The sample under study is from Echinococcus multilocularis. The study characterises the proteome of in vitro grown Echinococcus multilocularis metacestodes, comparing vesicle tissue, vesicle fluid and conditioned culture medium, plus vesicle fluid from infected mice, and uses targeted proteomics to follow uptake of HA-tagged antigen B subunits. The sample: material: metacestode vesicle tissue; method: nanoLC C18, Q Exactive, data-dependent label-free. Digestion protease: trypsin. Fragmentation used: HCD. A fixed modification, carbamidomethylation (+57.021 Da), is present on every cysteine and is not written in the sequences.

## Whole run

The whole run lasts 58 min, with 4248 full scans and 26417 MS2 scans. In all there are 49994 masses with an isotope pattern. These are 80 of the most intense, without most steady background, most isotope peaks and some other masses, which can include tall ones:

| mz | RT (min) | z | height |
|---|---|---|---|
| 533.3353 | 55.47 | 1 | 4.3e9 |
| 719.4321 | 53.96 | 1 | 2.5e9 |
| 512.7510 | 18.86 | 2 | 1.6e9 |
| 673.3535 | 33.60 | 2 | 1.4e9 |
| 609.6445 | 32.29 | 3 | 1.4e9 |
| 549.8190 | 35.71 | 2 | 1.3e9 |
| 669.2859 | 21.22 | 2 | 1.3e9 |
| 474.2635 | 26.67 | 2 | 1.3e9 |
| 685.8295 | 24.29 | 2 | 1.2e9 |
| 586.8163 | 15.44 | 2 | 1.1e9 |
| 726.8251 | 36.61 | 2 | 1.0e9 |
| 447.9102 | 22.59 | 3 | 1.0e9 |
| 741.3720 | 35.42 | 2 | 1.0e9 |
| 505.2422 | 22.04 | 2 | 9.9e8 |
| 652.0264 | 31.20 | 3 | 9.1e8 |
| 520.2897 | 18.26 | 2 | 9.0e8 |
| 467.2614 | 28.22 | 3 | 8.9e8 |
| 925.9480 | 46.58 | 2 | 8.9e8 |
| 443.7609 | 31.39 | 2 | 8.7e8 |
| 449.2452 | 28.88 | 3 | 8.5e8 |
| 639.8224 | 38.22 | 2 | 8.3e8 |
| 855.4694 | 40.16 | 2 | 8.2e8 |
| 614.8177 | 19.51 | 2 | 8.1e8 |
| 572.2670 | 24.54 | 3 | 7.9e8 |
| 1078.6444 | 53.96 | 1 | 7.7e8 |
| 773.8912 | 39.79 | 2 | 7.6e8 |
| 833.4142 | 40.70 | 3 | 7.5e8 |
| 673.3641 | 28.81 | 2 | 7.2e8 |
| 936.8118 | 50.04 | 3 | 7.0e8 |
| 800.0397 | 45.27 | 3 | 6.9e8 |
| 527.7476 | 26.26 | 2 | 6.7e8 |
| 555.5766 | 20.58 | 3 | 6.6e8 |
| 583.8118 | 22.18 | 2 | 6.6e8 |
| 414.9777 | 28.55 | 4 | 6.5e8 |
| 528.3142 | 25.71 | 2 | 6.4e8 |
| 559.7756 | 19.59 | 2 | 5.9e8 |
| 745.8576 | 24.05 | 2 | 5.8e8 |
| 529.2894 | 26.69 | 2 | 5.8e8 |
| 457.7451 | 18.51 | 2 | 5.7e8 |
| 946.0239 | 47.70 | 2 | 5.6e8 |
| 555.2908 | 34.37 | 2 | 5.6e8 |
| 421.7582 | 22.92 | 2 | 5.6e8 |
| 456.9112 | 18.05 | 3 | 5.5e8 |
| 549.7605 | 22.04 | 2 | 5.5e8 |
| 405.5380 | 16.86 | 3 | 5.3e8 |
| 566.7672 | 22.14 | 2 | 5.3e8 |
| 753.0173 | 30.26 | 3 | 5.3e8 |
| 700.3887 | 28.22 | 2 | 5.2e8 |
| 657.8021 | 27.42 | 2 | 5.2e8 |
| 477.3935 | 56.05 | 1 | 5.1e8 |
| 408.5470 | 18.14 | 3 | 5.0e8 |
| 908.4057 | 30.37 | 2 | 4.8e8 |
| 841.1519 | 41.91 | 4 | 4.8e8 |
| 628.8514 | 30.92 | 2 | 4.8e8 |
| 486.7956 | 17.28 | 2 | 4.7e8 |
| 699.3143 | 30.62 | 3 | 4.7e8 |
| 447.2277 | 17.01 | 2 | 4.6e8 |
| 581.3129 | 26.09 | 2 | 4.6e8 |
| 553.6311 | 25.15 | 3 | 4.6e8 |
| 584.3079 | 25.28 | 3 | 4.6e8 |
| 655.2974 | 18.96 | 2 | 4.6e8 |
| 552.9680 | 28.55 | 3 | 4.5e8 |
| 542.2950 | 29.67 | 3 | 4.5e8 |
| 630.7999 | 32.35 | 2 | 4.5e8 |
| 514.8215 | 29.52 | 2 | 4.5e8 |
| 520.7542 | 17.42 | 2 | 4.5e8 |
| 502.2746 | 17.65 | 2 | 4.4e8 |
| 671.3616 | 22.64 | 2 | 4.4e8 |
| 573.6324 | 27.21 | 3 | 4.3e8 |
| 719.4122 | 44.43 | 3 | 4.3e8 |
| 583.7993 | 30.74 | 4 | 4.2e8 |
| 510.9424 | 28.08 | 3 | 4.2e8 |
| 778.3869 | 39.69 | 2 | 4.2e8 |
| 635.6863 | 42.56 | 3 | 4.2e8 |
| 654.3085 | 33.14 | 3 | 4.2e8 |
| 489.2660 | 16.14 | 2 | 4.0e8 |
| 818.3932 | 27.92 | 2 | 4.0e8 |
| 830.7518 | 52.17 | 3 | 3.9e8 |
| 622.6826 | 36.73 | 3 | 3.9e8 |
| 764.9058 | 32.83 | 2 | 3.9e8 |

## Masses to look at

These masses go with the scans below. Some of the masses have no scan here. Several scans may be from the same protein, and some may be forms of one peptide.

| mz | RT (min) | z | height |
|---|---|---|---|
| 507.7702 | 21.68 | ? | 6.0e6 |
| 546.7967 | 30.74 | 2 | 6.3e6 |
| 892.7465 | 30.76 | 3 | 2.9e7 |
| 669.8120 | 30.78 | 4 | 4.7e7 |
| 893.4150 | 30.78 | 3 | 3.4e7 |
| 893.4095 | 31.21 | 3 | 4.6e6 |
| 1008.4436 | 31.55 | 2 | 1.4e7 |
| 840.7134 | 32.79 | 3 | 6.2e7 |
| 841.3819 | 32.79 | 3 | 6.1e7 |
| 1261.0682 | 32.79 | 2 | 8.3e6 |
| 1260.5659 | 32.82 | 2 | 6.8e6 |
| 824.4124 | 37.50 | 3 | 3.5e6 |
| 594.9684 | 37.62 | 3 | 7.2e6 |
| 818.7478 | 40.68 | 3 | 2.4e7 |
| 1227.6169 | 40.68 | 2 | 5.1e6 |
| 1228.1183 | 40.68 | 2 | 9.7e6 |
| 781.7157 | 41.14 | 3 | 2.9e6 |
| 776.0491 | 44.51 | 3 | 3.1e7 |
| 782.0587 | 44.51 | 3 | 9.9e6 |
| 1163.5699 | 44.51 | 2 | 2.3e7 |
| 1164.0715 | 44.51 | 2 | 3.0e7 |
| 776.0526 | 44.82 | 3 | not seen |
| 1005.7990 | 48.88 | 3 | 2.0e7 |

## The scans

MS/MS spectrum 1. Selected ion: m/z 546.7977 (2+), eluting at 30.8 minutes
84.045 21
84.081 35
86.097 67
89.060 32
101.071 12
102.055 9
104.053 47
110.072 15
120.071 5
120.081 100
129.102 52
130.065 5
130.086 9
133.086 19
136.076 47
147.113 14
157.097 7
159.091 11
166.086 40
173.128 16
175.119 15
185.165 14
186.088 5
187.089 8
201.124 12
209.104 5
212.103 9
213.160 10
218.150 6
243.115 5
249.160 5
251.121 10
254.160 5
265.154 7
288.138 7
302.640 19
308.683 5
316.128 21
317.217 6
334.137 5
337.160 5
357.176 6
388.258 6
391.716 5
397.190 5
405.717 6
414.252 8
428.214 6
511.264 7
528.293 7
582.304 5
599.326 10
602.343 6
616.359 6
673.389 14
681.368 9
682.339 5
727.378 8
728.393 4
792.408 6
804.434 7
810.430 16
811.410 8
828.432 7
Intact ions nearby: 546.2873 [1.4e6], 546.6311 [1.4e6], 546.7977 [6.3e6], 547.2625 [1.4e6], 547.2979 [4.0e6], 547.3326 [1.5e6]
Peak identities: y1+ = 166.086; y2+ = 265.154; b3+ = 414.252; b4+ = 528.293; b5+ = 599.326; b6+ = 727.378; b7+ = 828.432; b4-NH3+ = 511.264; b5-NH3+ = 582.304; b7-H2O+ = 810.430; b7-NH3+ = 811.410; b7-H2O++ = 405.717; imm Q-NH3 = 84.045; imm K-NH3 = 84.081; imm Q = 101.071; imm F = 120.081; imm W = 159.091
ID: KWVNAQTVF (confidence 0.99)
Source protein: Alpha-1,4 glucan phosphorylase (EmuJ_000501600, A0A068Y3L6)

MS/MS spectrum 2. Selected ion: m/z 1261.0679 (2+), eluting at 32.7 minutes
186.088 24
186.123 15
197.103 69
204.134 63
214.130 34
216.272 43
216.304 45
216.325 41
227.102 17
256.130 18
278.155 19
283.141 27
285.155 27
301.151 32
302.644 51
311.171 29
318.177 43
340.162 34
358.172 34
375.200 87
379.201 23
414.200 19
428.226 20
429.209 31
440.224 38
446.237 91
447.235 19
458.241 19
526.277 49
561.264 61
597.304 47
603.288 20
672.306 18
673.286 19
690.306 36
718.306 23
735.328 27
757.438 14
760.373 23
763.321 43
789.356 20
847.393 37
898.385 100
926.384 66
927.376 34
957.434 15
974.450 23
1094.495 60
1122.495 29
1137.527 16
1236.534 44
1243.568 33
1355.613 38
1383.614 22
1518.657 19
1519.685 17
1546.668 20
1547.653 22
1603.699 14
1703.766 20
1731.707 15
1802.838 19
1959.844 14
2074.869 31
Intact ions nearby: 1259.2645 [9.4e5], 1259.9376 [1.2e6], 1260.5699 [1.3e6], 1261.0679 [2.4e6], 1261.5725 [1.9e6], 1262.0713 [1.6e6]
Peak identities: y2+ = 204.134; y3+ = 318.177; y4+ = 375.200; y5+ = 446.237; y6+ = 561.264; y7+ = 690.306; y10+ = 974.450; y11+ = 1137.527; b2+ = 214.130; b4+ = 440.224; b5+ = 603.288; b6+ = 763.321; b7+ = 926.384; b9+ = 1122.495; b10+ = 1236.534; b11+ = 1383.614; b12+ = 1546.668; b13+ = 1603.699; b16+ = 1959.844; b17+ = 2074.869; y2-H2O+ = 186.123; y3-NH3+ = 301.151; y4-NH3+ = 358.172; y5-NH3+ = 429.209; y7-H2O+ = 672.306; y7-NH3+ = 673.286; y10-NH3+ = 957.434; y15-NH3++ = 789.356; b2-NH3+ = 197.103; a6+ = 735.328; a7+ = 898.385; a11+ = 1355.613; GQ internal = 186.088; PE internal = 227.102; GQV internal = 285.155; PVN internal = 311.171; GQVE internal = 414.200; PVNF internal = 458.241
ID: GRPEYCYPVNFYGQVEDAGNGK isolated at M+1 (confidence 0.99)
Source protein: Alpha-1,4 glucan phosphorylase (EmuJ_000501600, A0A068Y3L6)

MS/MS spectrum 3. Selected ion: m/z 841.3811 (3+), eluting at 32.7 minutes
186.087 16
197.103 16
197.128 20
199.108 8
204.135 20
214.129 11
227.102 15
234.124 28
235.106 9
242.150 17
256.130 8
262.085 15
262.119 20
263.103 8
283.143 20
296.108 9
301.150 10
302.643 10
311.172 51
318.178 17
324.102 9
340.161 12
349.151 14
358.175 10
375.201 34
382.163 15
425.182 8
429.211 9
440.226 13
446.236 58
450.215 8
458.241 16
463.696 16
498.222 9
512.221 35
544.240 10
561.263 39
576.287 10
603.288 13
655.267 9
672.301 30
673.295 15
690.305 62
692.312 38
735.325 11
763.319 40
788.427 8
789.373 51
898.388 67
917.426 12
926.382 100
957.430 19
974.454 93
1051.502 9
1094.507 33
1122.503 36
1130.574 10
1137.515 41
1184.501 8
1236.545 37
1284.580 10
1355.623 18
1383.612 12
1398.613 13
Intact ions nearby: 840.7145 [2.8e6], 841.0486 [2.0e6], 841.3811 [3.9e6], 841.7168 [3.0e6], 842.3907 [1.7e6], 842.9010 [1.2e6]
Peak identities: y2+ = 204.135; y3+ = 318.178; y4+ = 375.201; y5+ = 446.236; y6+ = 561.263; y7+ = 690.305; y8+ = 789.373; y9+ = 917.426; y10+ = 974.454; y11+ = 1137.515; y12+ = 1284.580; b2+ = 214.129; b4+ = 440.226; b5+ = 603.288; b6+ = 763.319; b6++ = 382.163; b7+ = 926.382; b7++ = 463.696; b8++ = 512.221; b9+ = 1122.503; b10+ = 1236.545; b11+ = 1383.612; b11++ = 692.312; y3-NH3+ = 301.150; y4-NH3+ = 358.175; y5-NH3+ = 429.211; y6-NH3+ = 544.240; y7-H2O+ = 672.301; y9-H2O++ = 450.215; y10-NH3+ = 957.430; b2-NH3+ = 197.103; a6+ = 735.325; a7+ = 898.388; a9+ = 1094.507; a11+ = 1355.623; GQ internal = 186.087; PV internal = 197.128; PE-CO internal = 199.108; PE internal = 227.102; NF-CO internal = 234.124; NF internal = 262.119; YC-CO internal = 296.108; PVN internal = 311.172; YC internal = 324.102; YGQ internal = 349.151; NFY internal = 425.182; PVNF internal = 458.241
ID: GRPEYCYPVNFYGQVEDAGNGK isolated at M+2 (confidence 0.99)
Source protein: Alpha-1,4 glucan phosphorylase (EmuJ_000501600, A0A068Y3L6)

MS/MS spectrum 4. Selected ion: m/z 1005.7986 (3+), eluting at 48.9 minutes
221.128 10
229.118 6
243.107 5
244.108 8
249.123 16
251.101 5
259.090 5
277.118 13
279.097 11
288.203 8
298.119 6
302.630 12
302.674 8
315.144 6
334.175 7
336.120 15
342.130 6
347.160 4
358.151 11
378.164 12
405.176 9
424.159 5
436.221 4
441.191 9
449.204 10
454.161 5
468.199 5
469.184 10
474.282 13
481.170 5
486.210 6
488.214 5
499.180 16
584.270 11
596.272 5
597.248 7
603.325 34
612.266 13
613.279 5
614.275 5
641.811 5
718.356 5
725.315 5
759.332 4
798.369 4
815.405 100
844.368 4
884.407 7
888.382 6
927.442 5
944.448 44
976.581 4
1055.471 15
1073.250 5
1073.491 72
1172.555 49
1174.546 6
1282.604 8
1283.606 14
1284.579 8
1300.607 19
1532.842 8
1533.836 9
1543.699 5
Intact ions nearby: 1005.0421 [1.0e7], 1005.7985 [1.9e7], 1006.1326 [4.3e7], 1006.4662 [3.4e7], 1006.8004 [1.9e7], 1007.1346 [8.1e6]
Peak identities: y2+ = 288.203; y3+ = 474.282; y4+ = 603.325; y5+ = 718.356; y6+ = 815.405; y7+ = 944.448; y8+ = 1073.491; y9+ = 1172.555; y10+ = 1300.607; y12+ = 1543.699; b2+ = 279.097; b4+ = 499.180; b5+ = 612.266; b6+ = 759.332; b7+ = 888.382; y6-NH3+ = 798.369; y8-H2O+ = 1055.471; y10-H2O+ = 1282.604; y10-H2O++ = 641.811; y14-H2O++ = 884.407; b4-H2O+ = 481.170; a2+ = 251.101; a5+ = 584.270; VE internal = 229.118; QN internal = 243.107; GW internal = 244.108; FE-CO internal = 249.123; EE internal = 259.090; FE internal = 277.118; WQ internal = 315.144; YGI internal = 334.175; DYG internal = 336.120; EPD internal = 342.130; NGW internal = 358.151; FEQ internal = 405.176; DYGI internal = 449.204; QNGW internal = 486.210
ID: YDYGIFEQTIQNGWQVEEPDEWLR (confidence 0.98)
Source protein: Alpha-1,4 glucan phosphorylase (EmuJ_000501600, A0A068Y3L6)

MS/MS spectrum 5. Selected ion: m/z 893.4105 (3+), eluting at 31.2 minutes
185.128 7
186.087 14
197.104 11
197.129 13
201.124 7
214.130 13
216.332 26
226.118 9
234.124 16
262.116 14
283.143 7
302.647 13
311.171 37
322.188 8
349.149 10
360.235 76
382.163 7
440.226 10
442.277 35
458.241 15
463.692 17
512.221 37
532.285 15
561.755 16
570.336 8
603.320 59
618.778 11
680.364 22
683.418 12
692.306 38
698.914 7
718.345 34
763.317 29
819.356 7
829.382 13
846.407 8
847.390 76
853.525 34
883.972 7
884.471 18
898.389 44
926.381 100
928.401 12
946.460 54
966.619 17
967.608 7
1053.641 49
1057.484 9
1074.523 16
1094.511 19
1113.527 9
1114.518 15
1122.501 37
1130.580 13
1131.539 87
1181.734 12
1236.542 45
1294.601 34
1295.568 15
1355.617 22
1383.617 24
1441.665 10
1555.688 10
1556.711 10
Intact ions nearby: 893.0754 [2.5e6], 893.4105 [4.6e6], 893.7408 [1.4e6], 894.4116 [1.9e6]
Peak identities: y3+ = 360.235; y5+ = 532.285; y6+ = 603.320; y7+ = 718.345; y8+ = 847.390; y9+ = 946.460; y10+ = 1074.523; y11+ = 1131.539; y12+ = 1294.601; y13+ = 1441.665; b2+ = 214.130; b4+ = 440.226; b6+ = 763.317; b6++ = 382.163; b7+ = 926.381; b7++ = 463.692; b8++ = 512.221; b9+ = 1122.501; b9++ = 561.755; b10+ = 1236.542; b10++ = 618.778; b11+ = 1383.617; b11++ = 692.306; y4-NH3+ = 458.241; y8-H2O+ = 829.382; y10-NH3+ = 1057.484; y11-H2O+ = 1113.527; y11-NH3+ = 1114.518; b2-NH3+ = 197.104; a7+ = 898.389; a9+ = 1094.511; a11+ = 1355.617; GQ internal = 186.087; PV internal = 197.129; NF-CO internal = 234.124; NF internal = 262.116; PVN internal = 311.171; YGQ internal = 349.149
ID: GRPEYCYPVNFYGQVEDAGN[+0.9840]GKR isolated at M+1 (confidence 0.90)
Source protein: Alpha-1,4 glucan phosphorylase (EmuJ_000501600, A0A068Y3L6)

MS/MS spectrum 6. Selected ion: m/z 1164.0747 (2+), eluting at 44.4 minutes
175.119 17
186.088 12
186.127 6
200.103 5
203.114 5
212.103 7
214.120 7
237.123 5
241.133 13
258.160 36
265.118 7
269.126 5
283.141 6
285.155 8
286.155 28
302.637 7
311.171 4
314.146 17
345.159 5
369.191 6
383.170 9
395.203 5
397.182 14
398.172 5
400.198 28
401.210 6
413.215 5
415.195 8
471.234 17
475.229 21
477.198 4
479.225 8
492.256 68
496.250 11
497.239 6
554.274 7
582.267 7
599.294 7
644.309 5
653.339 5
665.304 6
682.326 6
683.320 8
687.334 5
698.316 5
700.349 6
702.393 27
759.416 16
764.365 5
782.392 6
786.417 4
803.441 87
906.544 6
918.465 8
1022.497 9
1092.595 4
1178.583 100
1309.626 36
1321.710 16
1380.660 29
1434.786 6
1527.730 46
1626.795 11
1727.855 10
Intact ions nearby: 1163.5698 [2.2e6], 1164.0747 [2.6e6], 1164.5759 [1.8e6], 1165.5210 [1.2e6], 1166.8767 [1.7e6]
Peak identities: y1+ = 175.119; y3+ = 395.203; y4+ = 492.256; y6+ = 702.393; y7+ = 803.441; y8+ = 918.465; y10+ = 1178.583; y11+ = 1309.626; y12+ = 1380.660; y13+ = 1527.730; y13++ = 764.365; y14+ = 1626.795; y15+ = 1727.855; b2+ = 286.155; b3+ = 400.198; b4+ = 471.234; b5+ = 599.294; y4-NH3+ = 475.229; y7-NH3+ = 786.417; b3-NH3+ = 383.170; b5-NH3+ = 582.267; b6-H2O+ = 682.326; b6-NH3+ = 683.320; a2+ = 258.160; NA internal = 186.088; AQ internal = 200.103; VN internal = 214.120; VNA internal = 285.155; NAQ internal = 314.146; VNAQ internal = 413.215; NAQT internal = 415.195; PYDT internal = 477.198; PYDTPI internal = 687.334
ID: WVNAQTVFAMPYDTPIPGYR isolated at M+1 (confidence 0.99)
Source protein: Alpha-1,4 glucan phosphorylase (EmuJ_000501600, A0A068Y3L6)

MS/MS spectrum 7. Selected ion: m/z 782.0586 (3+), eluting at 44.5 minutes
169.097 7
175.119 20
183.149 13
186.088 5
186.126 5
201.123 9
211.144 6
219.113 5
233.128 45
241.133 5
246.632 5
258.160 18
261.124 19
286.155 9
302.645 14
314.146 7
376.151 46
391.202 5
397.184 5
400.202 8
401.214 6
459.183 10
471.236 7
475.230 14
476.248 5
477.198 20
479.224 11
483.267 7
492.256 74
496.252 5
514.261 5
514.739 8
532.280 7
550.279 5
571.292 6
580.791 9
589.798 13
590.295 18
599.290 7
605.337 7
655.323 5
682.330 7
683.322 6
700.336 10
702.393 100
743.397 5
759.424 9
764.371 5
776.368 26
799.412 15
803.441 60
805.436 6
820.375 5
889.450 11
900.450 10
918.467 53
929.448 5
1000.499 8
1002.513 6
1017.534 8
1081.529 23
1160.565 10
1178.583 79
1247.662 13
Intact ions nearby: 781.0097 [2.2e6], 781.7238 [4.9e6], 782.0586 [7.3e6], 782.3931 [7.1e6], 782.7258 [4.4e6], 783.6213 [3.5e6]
Peak identities: y1+ = 175.119; y4+ = 492.256; y4++ = 246.632; y5+ = 605.337; y6+ = 702.393; y7+ = 803.441; y8+ = 918.467; y9+ = 1081.529; y10+ = 1178.583; y10++ = 589.798; b2+ = 286.155; b3+ = 400.202; b4+ = 471.236; b5+ = 599.290; b6+ = 700.336; b7+ = 799.412; y4-NH3+ = 475.230; y8-H2O+ = 900.450; y10-H2O+ = 1160.565; y10-H2O++ = 580.791; b6-H2O+ = 682.330; b6-NH3+ = 683.322; b8-NH3+ = 929.448; b9-NH3+ = 1000.499; a2+ = 258.160; PI-CO internal = 183.149; NA internal = 186.088; TV internal = 201.123; PI internal = 211.144; FA internal = 219.113; PY-CO internal = 233.128; PY internal = 261.124; NAQ internal = 314.146; PYD internal = 376.151; QTVF internal = 476.248; PYDT internal = 477.198; y10++ isotope = 590.295
ID: WVNAQTVFAM[+15.9949]PYDTPIPGYR isolated at M+2 (confidence 0.90)
Source protein: Alpha-1,4 glucan phosphorylase (EmuJ_000501600, A0A068Y3L6)

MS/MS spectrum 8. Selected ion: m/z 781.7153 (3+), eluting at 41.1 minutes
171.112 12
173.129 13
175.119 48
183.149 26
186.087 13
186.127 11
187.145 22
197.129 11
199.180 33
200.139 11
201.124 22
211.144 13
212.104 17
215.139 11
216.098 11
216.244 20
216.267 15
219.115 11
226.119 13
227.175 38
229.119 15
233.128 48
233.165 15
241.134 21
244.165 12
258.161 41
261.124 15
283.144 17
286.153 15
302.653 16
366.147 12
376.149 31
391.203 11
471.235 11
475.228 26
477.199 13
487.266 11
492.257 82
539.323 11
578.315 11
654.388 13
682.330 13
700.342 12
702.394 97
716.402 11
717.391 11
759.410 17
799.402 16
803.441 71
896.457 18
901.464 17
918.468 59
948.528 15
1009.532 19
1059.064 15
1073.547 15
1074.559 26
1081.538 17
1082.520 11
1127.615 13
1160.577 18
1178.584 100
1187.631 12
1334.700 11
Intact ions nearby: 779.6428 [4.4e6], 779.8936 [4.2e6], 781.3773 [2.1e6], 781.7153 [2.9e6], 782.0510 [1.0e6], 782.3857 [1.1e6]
Peak identities: y1+ = 175.119; y4+ = 492.257; y6+ = 702.394; y7+ = 803.441; y8+ = 918.468; y9+ = 1081.538; y10+ = 1178.584; b2+ = 286.153; b4+ = 471.235; b6+ = 700.342; b7+ = 799.402; y4-NH3+ = 475.228; y10-H2O+ = 1160.577; b6-H2O+ = 682.330; a2+ = 258.161; TV-CO internal = 173.129; PI-CO internal = 183.149; NA internal = 186.087; TV internal = 201.124; PI internal = 211.144; FA internal = 219.115; PY-CO internal = 233.128; PY internal = 261.124; FAM[+15.9949] internal = 366.147; PYD internal = 376.149; PYDT internal = 477.199
ID: WVNAQTVFAM[+15.9949]PYDTPIPGYR isolated at M+1 (confidence 0.99)
Source protein: Alpha-1,4 glucan phosphorylase (EmuJ_000501600, A0A068Y3L6)

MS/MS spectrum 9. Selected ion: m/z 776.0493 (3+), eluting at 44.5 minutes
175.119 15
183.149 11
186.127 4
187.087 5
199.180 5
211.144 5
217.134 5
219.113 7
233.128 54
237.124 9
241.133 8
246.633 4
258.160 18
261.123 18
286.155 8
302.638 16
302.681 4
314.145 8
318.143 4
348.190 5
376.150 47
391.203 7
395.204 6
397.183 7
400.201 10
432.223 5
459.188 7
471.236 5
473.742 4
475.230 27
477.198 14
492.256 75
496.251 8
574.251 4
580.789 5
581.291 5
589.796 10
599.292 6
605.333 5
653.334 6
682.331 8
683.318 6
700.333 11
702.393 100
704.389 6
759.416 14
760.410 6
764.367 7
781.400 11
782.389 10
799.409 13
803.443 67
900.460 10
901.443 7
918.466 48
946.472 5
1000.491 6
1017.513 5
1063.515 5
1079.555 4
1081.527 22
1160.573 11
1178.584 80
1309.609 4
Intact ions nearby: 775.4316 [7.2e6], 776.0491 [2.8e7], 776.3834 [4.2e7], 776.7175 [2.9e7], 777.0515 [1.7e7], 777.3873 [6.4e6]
Peak identities: y1+ = 175.119; y3+ = 395.204; y4+ = 492.256; y4++ = 246.633; y5+ = 605.333; y6+ = 702.393; y7+ = 803.443; y8+ = 918.466; y9+ = 1081.527; y10+ = 1178.584; y10++ = 589.796; y11+ = 1309.609; y13++ = 764.367; b2+ = 286.155; b3+ = 400.201; b4+ = 471.236; b5+ = 599.292; b6+ = 700.333; b7+ = 799.409; b8+ = 946.472; b9+ = 1017.513; y4-NH3+ = 475.230; y8-H2O+ = 900.460; y8-NH3+ = 901.443; y9-H2O+ = 1063.515; y10-H2O+ = 1160.573; y10-H2O++ = 580.789; b5-H2O+ = 581.291; b6-H2O+ = 682.331; b6-NH3+ = 683.318; b7-H2O+ = 781.400; b7-NH3+ = 782.389; b9-NH3+ = 1000.491; a2+ = 258.160; PI-CO internal = 183.149; PI internal = 211.144; FA internal = 219.113; PY-CO internal = 233.128; PY internal = 261.123; NAQ internal = 314.145; PGY internal = 318.143; TVF internal = 348.190; PYD internal = 376.150; PYDT internal = 477.198; PYDTP internal = 574.251
ID: WVNAQTVFAMPYDTPIPGYR (confidence 0.99)
Source protein: Alpha-1,4 glucan phosphorylase (EmuJ_000501600, A0A068Y3L6)

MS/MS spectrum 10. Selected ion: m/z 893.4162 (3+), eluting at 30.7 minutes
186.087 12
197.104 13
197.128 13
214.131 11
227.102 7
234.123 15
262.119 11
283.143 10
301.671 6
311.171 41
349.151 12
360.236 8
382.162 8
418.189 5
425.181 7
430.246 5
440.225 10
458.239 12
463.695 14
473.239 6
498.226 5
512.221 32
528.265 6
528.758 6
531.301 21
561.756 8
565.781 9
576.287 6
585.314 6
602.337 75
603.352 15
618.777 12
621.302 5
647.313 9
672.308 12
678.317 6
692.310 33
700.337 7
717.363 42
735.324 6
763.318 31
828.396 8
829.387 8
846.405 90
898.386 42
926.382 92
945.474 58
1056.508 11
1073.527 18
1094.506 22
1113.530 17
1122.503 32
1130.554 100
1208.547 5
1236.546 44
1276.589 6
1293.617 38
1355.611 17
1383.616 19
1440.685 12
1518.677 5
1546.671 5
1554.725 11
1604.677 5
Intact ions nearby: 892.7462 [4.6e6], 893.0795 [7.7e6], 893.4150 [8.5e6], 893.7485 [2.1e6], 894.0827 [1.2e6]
Peak identities: y3+ = 360.236; y5+ = 531.301; y6+ = 602.337; y6++ = 301.671; y7+ = 717.363; y8+ = 846.405; y9+ = 945.474; y9++ = 473.239; y10+ = 1073.527; y11+ = 1130.554; y11++ = 565.781; y12+ = 1293.617; y12++ = 647.313; y13+ = 1440.685; y14+ = 1554.725; b2+ = 214.131; b4+ = 440.225; b6+ = 763.318; b6++ = 382.162; b7+ = 926.382; b7++ = 463.695; b8++ = 512.221; b9+ = 1122.503; b9++ = 561.756; b10+ = 1236.546; b10++ = 618.777; b11+ = 1383.616; b11++ = 692.310; b12+ = 1546.671; y6-NH3+ = 585.314; y7-NH3+ = 700.337; y8-H2O+ = 828.396; y8-NH3+ = 829.387; y10-NH3+ = 1056.508; y10-H2O++ = 528.265; y10-NH3++ = 528.758; y11-NH3+ = 1113.530; y12-NH3+ = 1276.589; b2-NH3+ = 197.104; a6+ = 735.324; a7+ = 898.386; a9+ = 1094.506; a10+ = 1208.547; a11+ = 1355.611; a12+ = 1518.677; GQ internal = 186.087; PV internal = 197.128; PE internal = 227.102; NF-CO internal = 234.123; NF internal = 262.119; PVN internal = 311.171; YGQ internal = 349.151; NFY internal = 425.181; PVNF internal = 458.239; PVNFY internal = 621.302
ID: GRPEYCYPVNFYGQVEDAGNGKR isolated at M+2 (confidence 0.99)
Source protein: Alpha-1,4 glucan phosphorylase (EmuJ_000501600, A0A068Y3L6)

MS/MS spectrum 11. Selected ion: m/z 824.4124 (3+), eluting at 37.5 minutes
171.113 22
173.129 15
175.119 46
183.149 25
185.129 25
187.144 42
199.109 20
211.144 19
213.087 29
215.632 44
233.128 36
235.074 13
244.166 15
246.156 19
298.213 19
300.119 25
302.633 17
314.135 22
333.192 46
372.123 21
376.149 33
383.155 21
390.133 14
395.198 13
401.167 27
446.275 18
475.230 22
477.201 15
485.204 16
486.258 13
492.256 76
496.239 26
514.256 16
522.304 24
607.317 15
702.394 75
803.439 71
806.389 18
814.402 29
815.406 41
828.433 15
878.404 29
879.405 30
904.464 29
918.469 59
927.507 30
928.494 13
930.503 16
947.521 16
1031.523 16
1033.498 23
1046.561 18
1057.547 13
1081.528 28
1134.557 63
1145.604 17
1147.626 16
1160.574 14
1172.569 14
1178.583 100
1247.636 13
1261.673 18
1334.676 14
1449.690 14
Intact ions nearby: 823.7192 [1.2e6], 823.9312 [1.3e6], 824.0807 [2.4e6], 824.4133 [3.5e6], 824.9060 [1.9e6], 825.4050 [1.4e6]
Peak identities: y1+ = 175.119; y3+ = 395.198; y4+ = 492.256; y6+ = 702.394; y7+ = 803.439; y8+ = 918.469; y9+ = 1081.528; y10+ = 1178.583; b7+ = 828.433; b8+ = 927.507; b10+ = 1145.604; y4-NH3+ = 475.230; y10-H2O+ = 1160.574; b9-NH3+ = 1057.547; DTP internal = 314.135; PYD internal = 376.149; PYDT internal = 477.201
ID: KWVNAQTVFAM[+15.9949]PYDTPIPGYR isolated at M+1 (confidence 0.99)
Source protein: Alpha-1,4 glucan phosphorylase (EmuJ_000501600, A0A068Y3L6)

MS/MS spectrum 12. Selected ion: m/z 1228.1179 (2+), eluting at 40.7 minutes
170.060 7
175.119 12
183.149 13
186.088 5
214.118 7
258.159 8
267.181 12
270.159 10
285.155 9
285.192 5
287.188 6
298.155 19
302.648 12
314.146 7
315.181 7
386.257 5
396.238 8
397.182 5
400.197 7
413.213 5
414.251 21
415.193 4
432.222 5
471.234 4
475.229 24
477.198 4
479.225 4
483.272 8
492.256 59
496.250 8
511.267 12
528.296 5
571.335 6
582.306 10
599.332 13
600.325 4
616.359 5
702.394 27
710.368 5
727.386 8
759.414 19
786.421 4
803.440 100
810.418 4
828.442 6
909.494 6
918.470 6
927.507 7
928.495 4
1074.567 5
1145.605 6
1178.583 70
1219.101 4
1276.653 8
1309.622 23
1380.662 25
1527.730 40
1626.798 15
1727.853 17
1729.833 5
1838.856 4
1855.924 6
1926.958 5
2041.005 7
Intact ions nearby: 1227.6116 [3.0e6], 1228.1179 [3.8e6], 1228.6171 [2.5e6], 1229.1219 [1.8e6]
Peak identities: y1+ = 175.119; y4+ = 492.256; y6+ = 702.394; y7+ = 803.440; y8+ = 918.470; y10+ = 1178.583; y11+ = 1309.622; y12+ = 1380.662; y13+ = 1527.730; y14+ = 1626.798; y15+ = 1727.853; y16+ = 1855.924; y17+ = 1926.958; y18+ = 2041.005; b2+ = 315.181; b3+ = 414.251; b4+ = 528.296; b5+ = 599.332; b6+ = 727.386; b7+ = 828.442; b8+ = 927.507; b9+ = 1074.567; b10+ = 1145.605; b11+ = 1276.653; y4-NH3+ = 475.229; y7-NH3+ = 786.421; y16-NH3+ = 1838.856; b2-NH3+ = 298.155; b3-H2O+ = 396.238; b4-NH3+ = 511.267; b5-NH3+ = 582.306; b6-NH3+ = 710.368; b7-H2O+ = 810.418; b8-H2O+ = 909.494; a2+ = 287.188; a3+ = 386.257; a5+ = 571.335; precursor-NH3++ = 1219.101; NA internal = 186.088; VN internal = 214.118; VNA internal = 285.155; NAQ internal = 314.146; WVN internal = 400.197; VNAQ internal = 413.213; NAQT internal = 415.193; WVNA internal = 471.234; PYDT internal = 477.198
ID: KWVNAQTVFAMPYDTPIPGYR isolated at M+1 (confidence 0.98)
Source protein: Alpha-1,4 glucan phosphorylase (EmuJ_000501600, A0A068Y3L6)

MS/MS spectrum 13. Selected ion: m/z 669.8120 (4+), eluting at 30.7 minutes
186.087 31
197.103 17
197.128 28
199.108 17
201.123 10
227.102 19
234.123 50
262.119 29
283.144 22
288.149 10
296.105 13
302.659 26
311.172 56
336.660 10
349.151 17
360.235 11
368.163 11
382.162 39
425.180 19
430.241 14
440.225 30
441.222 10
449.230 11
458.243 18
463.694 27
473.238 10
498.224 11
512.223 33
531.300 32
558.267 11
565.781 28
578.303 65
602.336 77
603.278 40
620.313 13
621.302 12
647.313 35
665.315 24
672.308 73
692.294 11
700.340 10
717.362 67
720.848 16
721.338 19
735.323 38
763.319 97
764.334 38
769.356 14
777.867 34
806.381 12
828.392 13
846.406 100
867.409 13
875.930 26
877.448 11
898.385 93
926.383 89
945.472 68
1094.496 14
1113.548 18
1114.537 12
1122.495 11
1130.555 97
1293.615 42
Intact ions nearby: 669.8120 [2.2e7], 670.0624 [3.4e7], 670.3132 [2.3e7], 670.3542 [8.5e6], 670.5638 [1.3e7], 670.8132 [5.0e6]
Peak identities: y3+ = 360.235; y5+ = 531.300; y6+ = 602.336; y7+ = 717.362; y8+ = 846.406; y9+ = 945.472; y9++ = 473.238; y11+ = 1130.555; y11++ = 565.781; y12+ = 1293.615; y12++ = 647.313; y13++ = 720.848; y14++ = 777.867; y16++ = 875.930; b4+ = 440.225; b6+ = 763.319; b6++ = 382.162; b7+ = 926.383; b7++ = 463.694; b8++ = 512.223; b9+ = 1122.495; y7-NH3+ = 700.340; y8-H2O+ = 828.392; y14-NH3++ = 769.356; y16-NH3++ = 867.409; b2-NH3+ = 197.103; a6+ = 735.323; a7+ = 898.385; precursor-H2O++++ = 665.315; GQ internal = 186.087; PV internal = 197.128; PE-CO internal = 199.108; PE internal = 227.102; NF-CO internal = 234.123; NF internal = 262.119; PVN internal = 311.172; YGQ internal = 349.151; FYG internal = 368.163; NFY internal = 425.180; PVNF internal = 458.243; PVNFY internal = 621.302
ID: GRPEYCYPVNFYGQVEDAGNGKR (confidence 0.99)
Source protein: Alpha-1,4 glucan phosphorylase (EmuJ_000501600, A0A068Y3L6)

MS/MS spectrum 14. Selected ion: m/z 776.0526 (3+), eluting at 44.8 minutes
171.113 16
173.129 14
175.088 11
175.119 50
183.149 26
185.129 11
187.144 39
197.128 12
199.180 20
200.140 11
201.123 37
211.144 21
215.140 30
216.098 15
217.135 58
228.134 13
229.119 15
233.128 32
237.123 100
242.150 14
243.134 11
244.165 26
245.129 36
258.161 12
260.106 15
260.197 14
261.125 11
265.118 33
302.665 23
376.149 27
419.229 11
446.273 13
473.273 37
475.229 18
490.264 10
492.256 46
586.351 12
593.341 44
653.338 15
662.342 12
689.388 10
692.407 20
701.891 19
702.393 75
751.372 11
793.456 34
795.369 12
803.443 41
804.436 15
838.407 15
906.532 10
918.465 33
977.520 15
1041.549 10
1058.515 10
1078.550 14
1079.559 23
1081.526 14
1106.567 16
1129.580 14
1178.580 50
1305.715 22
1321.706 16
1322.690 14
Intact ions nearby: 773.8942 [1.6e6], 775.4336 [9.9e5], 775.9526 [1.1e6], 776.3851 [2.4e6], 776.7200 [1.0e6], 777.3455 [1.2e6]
The same precursor as scan 9 and at about the same time. Shared peaks include scan 9's y1+, y4+, y6+, y7+, y8+, y9+ and y10+.
Peak identities: y1+ = 175.119; y4+ = 492.256; y6+ = 702.393; y7+ = 803.443; y8+ = 918.465; y9+ = 1081.526; y10+ = 1178.580; y4-NH3+ = 475.229; a2+ = 258.161; PYD internal = 376.149; TVFA internal = 419.229
ID: WVNAQTVFAMPYDTPIPGYR (confidence 0.90)
Source protein: Alpha-1,4 glucan phosphorylase (EmuJ_000501600, A0A068Y3L6)

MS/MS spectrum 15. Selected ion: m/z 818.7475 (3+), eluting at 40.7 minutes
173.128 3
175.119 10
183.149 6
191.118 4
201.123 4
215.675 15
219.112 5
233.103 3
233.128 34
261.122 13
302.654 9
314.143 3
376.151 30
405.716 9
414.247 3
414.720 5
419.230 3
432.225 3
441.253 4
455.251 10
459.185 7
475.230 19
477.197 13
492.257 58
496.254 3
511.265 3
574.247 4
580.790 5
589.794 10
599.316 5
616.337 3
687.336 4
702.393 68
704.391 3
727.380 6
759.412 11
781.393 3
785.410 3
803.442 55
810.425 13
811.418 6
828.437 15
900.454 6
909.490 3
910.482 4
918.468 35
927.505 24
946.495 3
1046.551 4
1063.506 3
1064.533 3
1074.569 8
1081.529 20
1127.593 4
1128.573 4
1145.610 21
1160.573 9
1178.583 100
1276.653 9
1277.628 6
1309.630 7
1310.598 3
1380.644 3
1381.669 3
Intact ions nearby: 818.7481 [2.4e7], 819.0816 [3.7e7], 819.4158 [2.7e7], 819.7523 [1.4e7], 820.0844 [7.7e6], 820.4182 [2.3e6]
Against scan 14, this peptide measures about 128.08 Da heavier. The peaks in common include that scan's y1+, y4+, y6+, y7+, y8+, y9+ and y10+.
Peak identities: y1+ = 175.119; y4+ = 492.257; y6+ = 702.393; y7+ = 803.442; y8+ = 918.468; y9+ = 1081.529; y10+ = 1178.583; y10++ = 589.794; y11+ = 1309.630; y12+ = 1380.644; b3+ = 414.247; b6+ = 727.380; b7+ = 828.437; b7++ = 414.720; b8+ = 927.505; b9+ = 1074.569; b10+ = 1145.610; b11+ = 1276.653; y4-NH3+ = 475.230; y8-H2O+ = 900.454; y9-H2O+ = 1063.506; y10-H2O+ = 1160.573; y10-H2O++ = 580.790; b4-NH3+ = 511.265; b7-H2O+ = 810.425; b7-NH3+ = 811.418; b7-H2O++ = 405.716; b8-H2O+ = 909.490; b8-NH3+ = 910.482; b8-H2O++ = 455.251; b10-H2O+ = 1127.593; b10-NH3+ = 1128.573; TV-CO internal = 173.128; FA-CO internal = 191.118; TV internal = 201.123; FA internal = 219.112; PY-CO internal = 233.128; PY internal = 261.122; NAQ internal = 314.143; PYD internal = 376.151; TVFA internal = 419.230; PYDT internal = 477.197; PYDTP internal = 574.247; PYDTPI internal = 687.336
ID: KWVNAQTVFAMPYDTPIPGYR (confidence 0.99)
Source protein: Alpha-1,4 glucan phosphorylase (EmuJ_000501600, A0A068Y3L6)

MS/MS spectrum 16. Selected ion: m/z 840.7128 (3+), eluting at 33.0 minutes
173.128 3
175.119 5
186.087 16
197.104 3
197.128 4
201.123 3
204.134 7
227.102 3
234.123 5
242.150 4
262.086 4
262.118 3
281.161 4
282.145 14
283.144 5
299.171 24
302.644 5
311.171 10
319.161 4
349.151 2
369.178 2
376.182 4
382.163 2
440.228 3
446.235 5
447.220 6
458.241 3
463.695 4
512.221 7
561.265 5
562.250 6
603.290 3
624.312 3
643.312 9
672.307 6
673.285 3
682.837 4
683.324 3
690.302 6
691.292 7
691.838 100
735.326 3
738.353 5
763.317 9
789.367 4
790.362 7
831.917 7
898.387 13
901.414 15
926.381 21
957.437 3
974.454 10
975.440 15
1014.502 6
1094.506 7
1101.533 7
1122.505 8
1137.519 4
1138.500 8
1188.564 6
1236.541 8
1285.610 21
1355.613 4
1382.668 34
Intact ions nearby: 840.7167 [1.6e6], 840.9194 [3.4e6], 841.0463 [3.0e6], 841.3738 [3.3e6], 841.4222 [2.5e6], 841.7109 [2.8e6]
Relative to scan 13, the neutral mass is about 156.10 Da lighter. Shared peaks include that scan's b4+, b6+, b6++, b7+, b7++, b8++ and b9+. Moved by the same mass: that scan's y3+ to 204.134 (y2+ here), y6+ to 446.235 (y5+ here), y7+ to 561.265 (y6+ here), y8+ to 690.302 (y7+ here), y9+ to 789.367 (y8+ here).
Peak identities: y2+ = 204.134; y5+ = 446.235; y6+ = 561.265; y7+ = 690.302; y8+ = 789.367; y10+ = 974.454; y11+ = 1137.519; b4+ = 440.228; b5+ = 603.290; b6+ = 763.317; b6++ = 382.163; b7+ = 926.381; b7++ = 463.695; b8++ = 512.221; b9+ = 1122.505; b10+ = 1236.541; y7-NH3+ = 673.285; y10-NH3+ = 957.437; b2-NH3+ = 197.104; a6+ = 735.326; a7+ = 898.387; a9+ = 1094.506; PVN internal = 311.171; YGQ internal = 349.151; PVNF internal = 458.241
ID: GRPEYCYPVNFYGQVEDAGNGK (confidence 0.99)
Source protein: Alpha-1,4 glucan phosphorylase (EmuJ_000501600, A0A068Y3L6)

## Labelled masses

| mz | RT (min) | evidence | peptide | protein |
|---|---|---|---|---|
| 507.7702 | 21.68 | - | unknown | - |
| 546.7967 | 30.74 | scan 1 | KWVNAQTVF | Alpha-1,4 glucan phosphorylase (A0A068Y3L6) |
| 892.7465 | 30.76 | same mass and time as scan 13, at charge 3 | GRPEYCYPVNFYGQVEDAGNGKR | Alpha-1,4 glucan phosphorylase (A0A068Y3L6) |
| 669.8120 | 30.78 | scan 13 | GRPEYCYPVNFYGQVEDAGNGKR | Alpha-1,4 glucan phosphorylase (A0A068Y3L6) |
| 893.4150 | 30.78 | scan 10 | GRPEYCYPVNFYGQVEDAGNGKR isolated at M+2 | Alpha-1,4 glucan phosphorylase (A0A068Y3L6) |
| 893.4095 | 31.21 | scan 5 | GRPEYCYPVNFYGQVEDAGN[+0.9840]GKR isolated at M+1 | Alpha-1,4 glucan phosphorylase (A0A068Y3L6) |
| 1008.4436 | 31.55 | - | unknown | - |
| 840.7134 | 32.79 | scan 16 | GRPEYCYPVNFYGQVEDAGNGK | Alpha-1,4 glucan phosphorylase (A0A068Y3L6) |
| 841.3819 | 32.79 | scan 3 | GRPEYCYPVNFYGQVEDAGNGK isolated at M+2 | Alpha-1,4 glucan phosphorylase (A0A068Y3L6) |
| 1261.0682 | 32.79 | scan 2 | GRPEYCYPVNFYGQVEDAGNGK isolated at M+1 | Alpha-1,4 glucan phosphorylase (A0A068Y3L6) |
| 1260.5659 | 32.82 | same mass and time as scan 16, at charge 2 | GRPEYCYPVNFYGQVEDAGNGK | Alpha-1,4 glucan phosphorylase (A0A068Y3L6) |
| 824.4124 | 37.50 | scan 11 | KWVNAQTVFAM[+15.9949]PYDTPIPGYR isolated at M+1 | Alpha-1,4 glucan phosphorylase (A0A068Y3L6) |
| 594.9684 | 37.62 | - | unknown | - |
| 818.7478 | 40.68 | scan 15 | KWVNAQTVFAMPYDTPIPGYR | Alpha-1,4 glucan phosphorylase (A0A068Y3L6) |
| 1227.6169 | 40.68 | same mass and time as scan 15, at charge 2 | KWVNAQTVFAMPYDTPIPGYR | Alpha-1,4 glucan phosphorylase (A0A068Y3L6) |
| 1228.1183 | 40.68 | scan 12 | KWVNAQTVFAMPYDTPIPGYR isolated at M+1 | Alpha-1,4 glucan phosphorylase (A0A068Y3L6) |
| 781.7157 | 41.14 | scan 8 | WVNAQTVFAM[+15.9949]PYDTPIPGYR isolated at M+1 | Alpha-1,4 glucan phosphorylase (A0A068Y3L6) |
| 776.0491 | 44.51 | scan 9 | WVNAQTVFAMPYDTPIPGYR | Alpha-1,4 glucan phosphorylase (A0A068Y3L6) |
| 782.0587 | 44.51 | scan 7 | WVNAQTVFAM[+15.9949]PYDTPIPGYR isolated at M+2 | Alpha-1,4 glucan phosphorylase (A0A068Y3L6) |
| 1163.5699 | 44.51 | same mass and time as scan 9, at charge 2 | WVNAQTVFAMPYDTPIPGYR | Alpha-1,4 glucan phosphorylase (A0A068Y3L6) |
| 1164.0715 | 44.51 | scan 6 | WVNAQTVFAMPYDTPIPGYR isolated at M+1 | Alpha-1,4 glucan phosphorylase (A0A068Y3L6) |
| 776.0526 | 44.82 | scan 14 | WVNAQTVFAMPYDTPIPGYR | Alpha-1,4 glucan phosphorylase (A0A068Y3L6) |
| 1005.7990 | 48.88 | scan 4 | YDYGIFEQTIQNGWQVEEPDEWLR | Alpha-1,4 glucan phosphorylase (A0A068Y3L6) |

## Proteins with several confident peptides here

- Scans 1, 2, 3, 4, 5, 6, 7, 8, 9, 10, 11, 12, 13, 14, 15 and 16: 6 peptides of Alpha-1,4 glucan phosphorylase (EmuJ_000501600, A0A068Y3L6). These scans cover residues 162-185 and 193-236 of its 852 residues.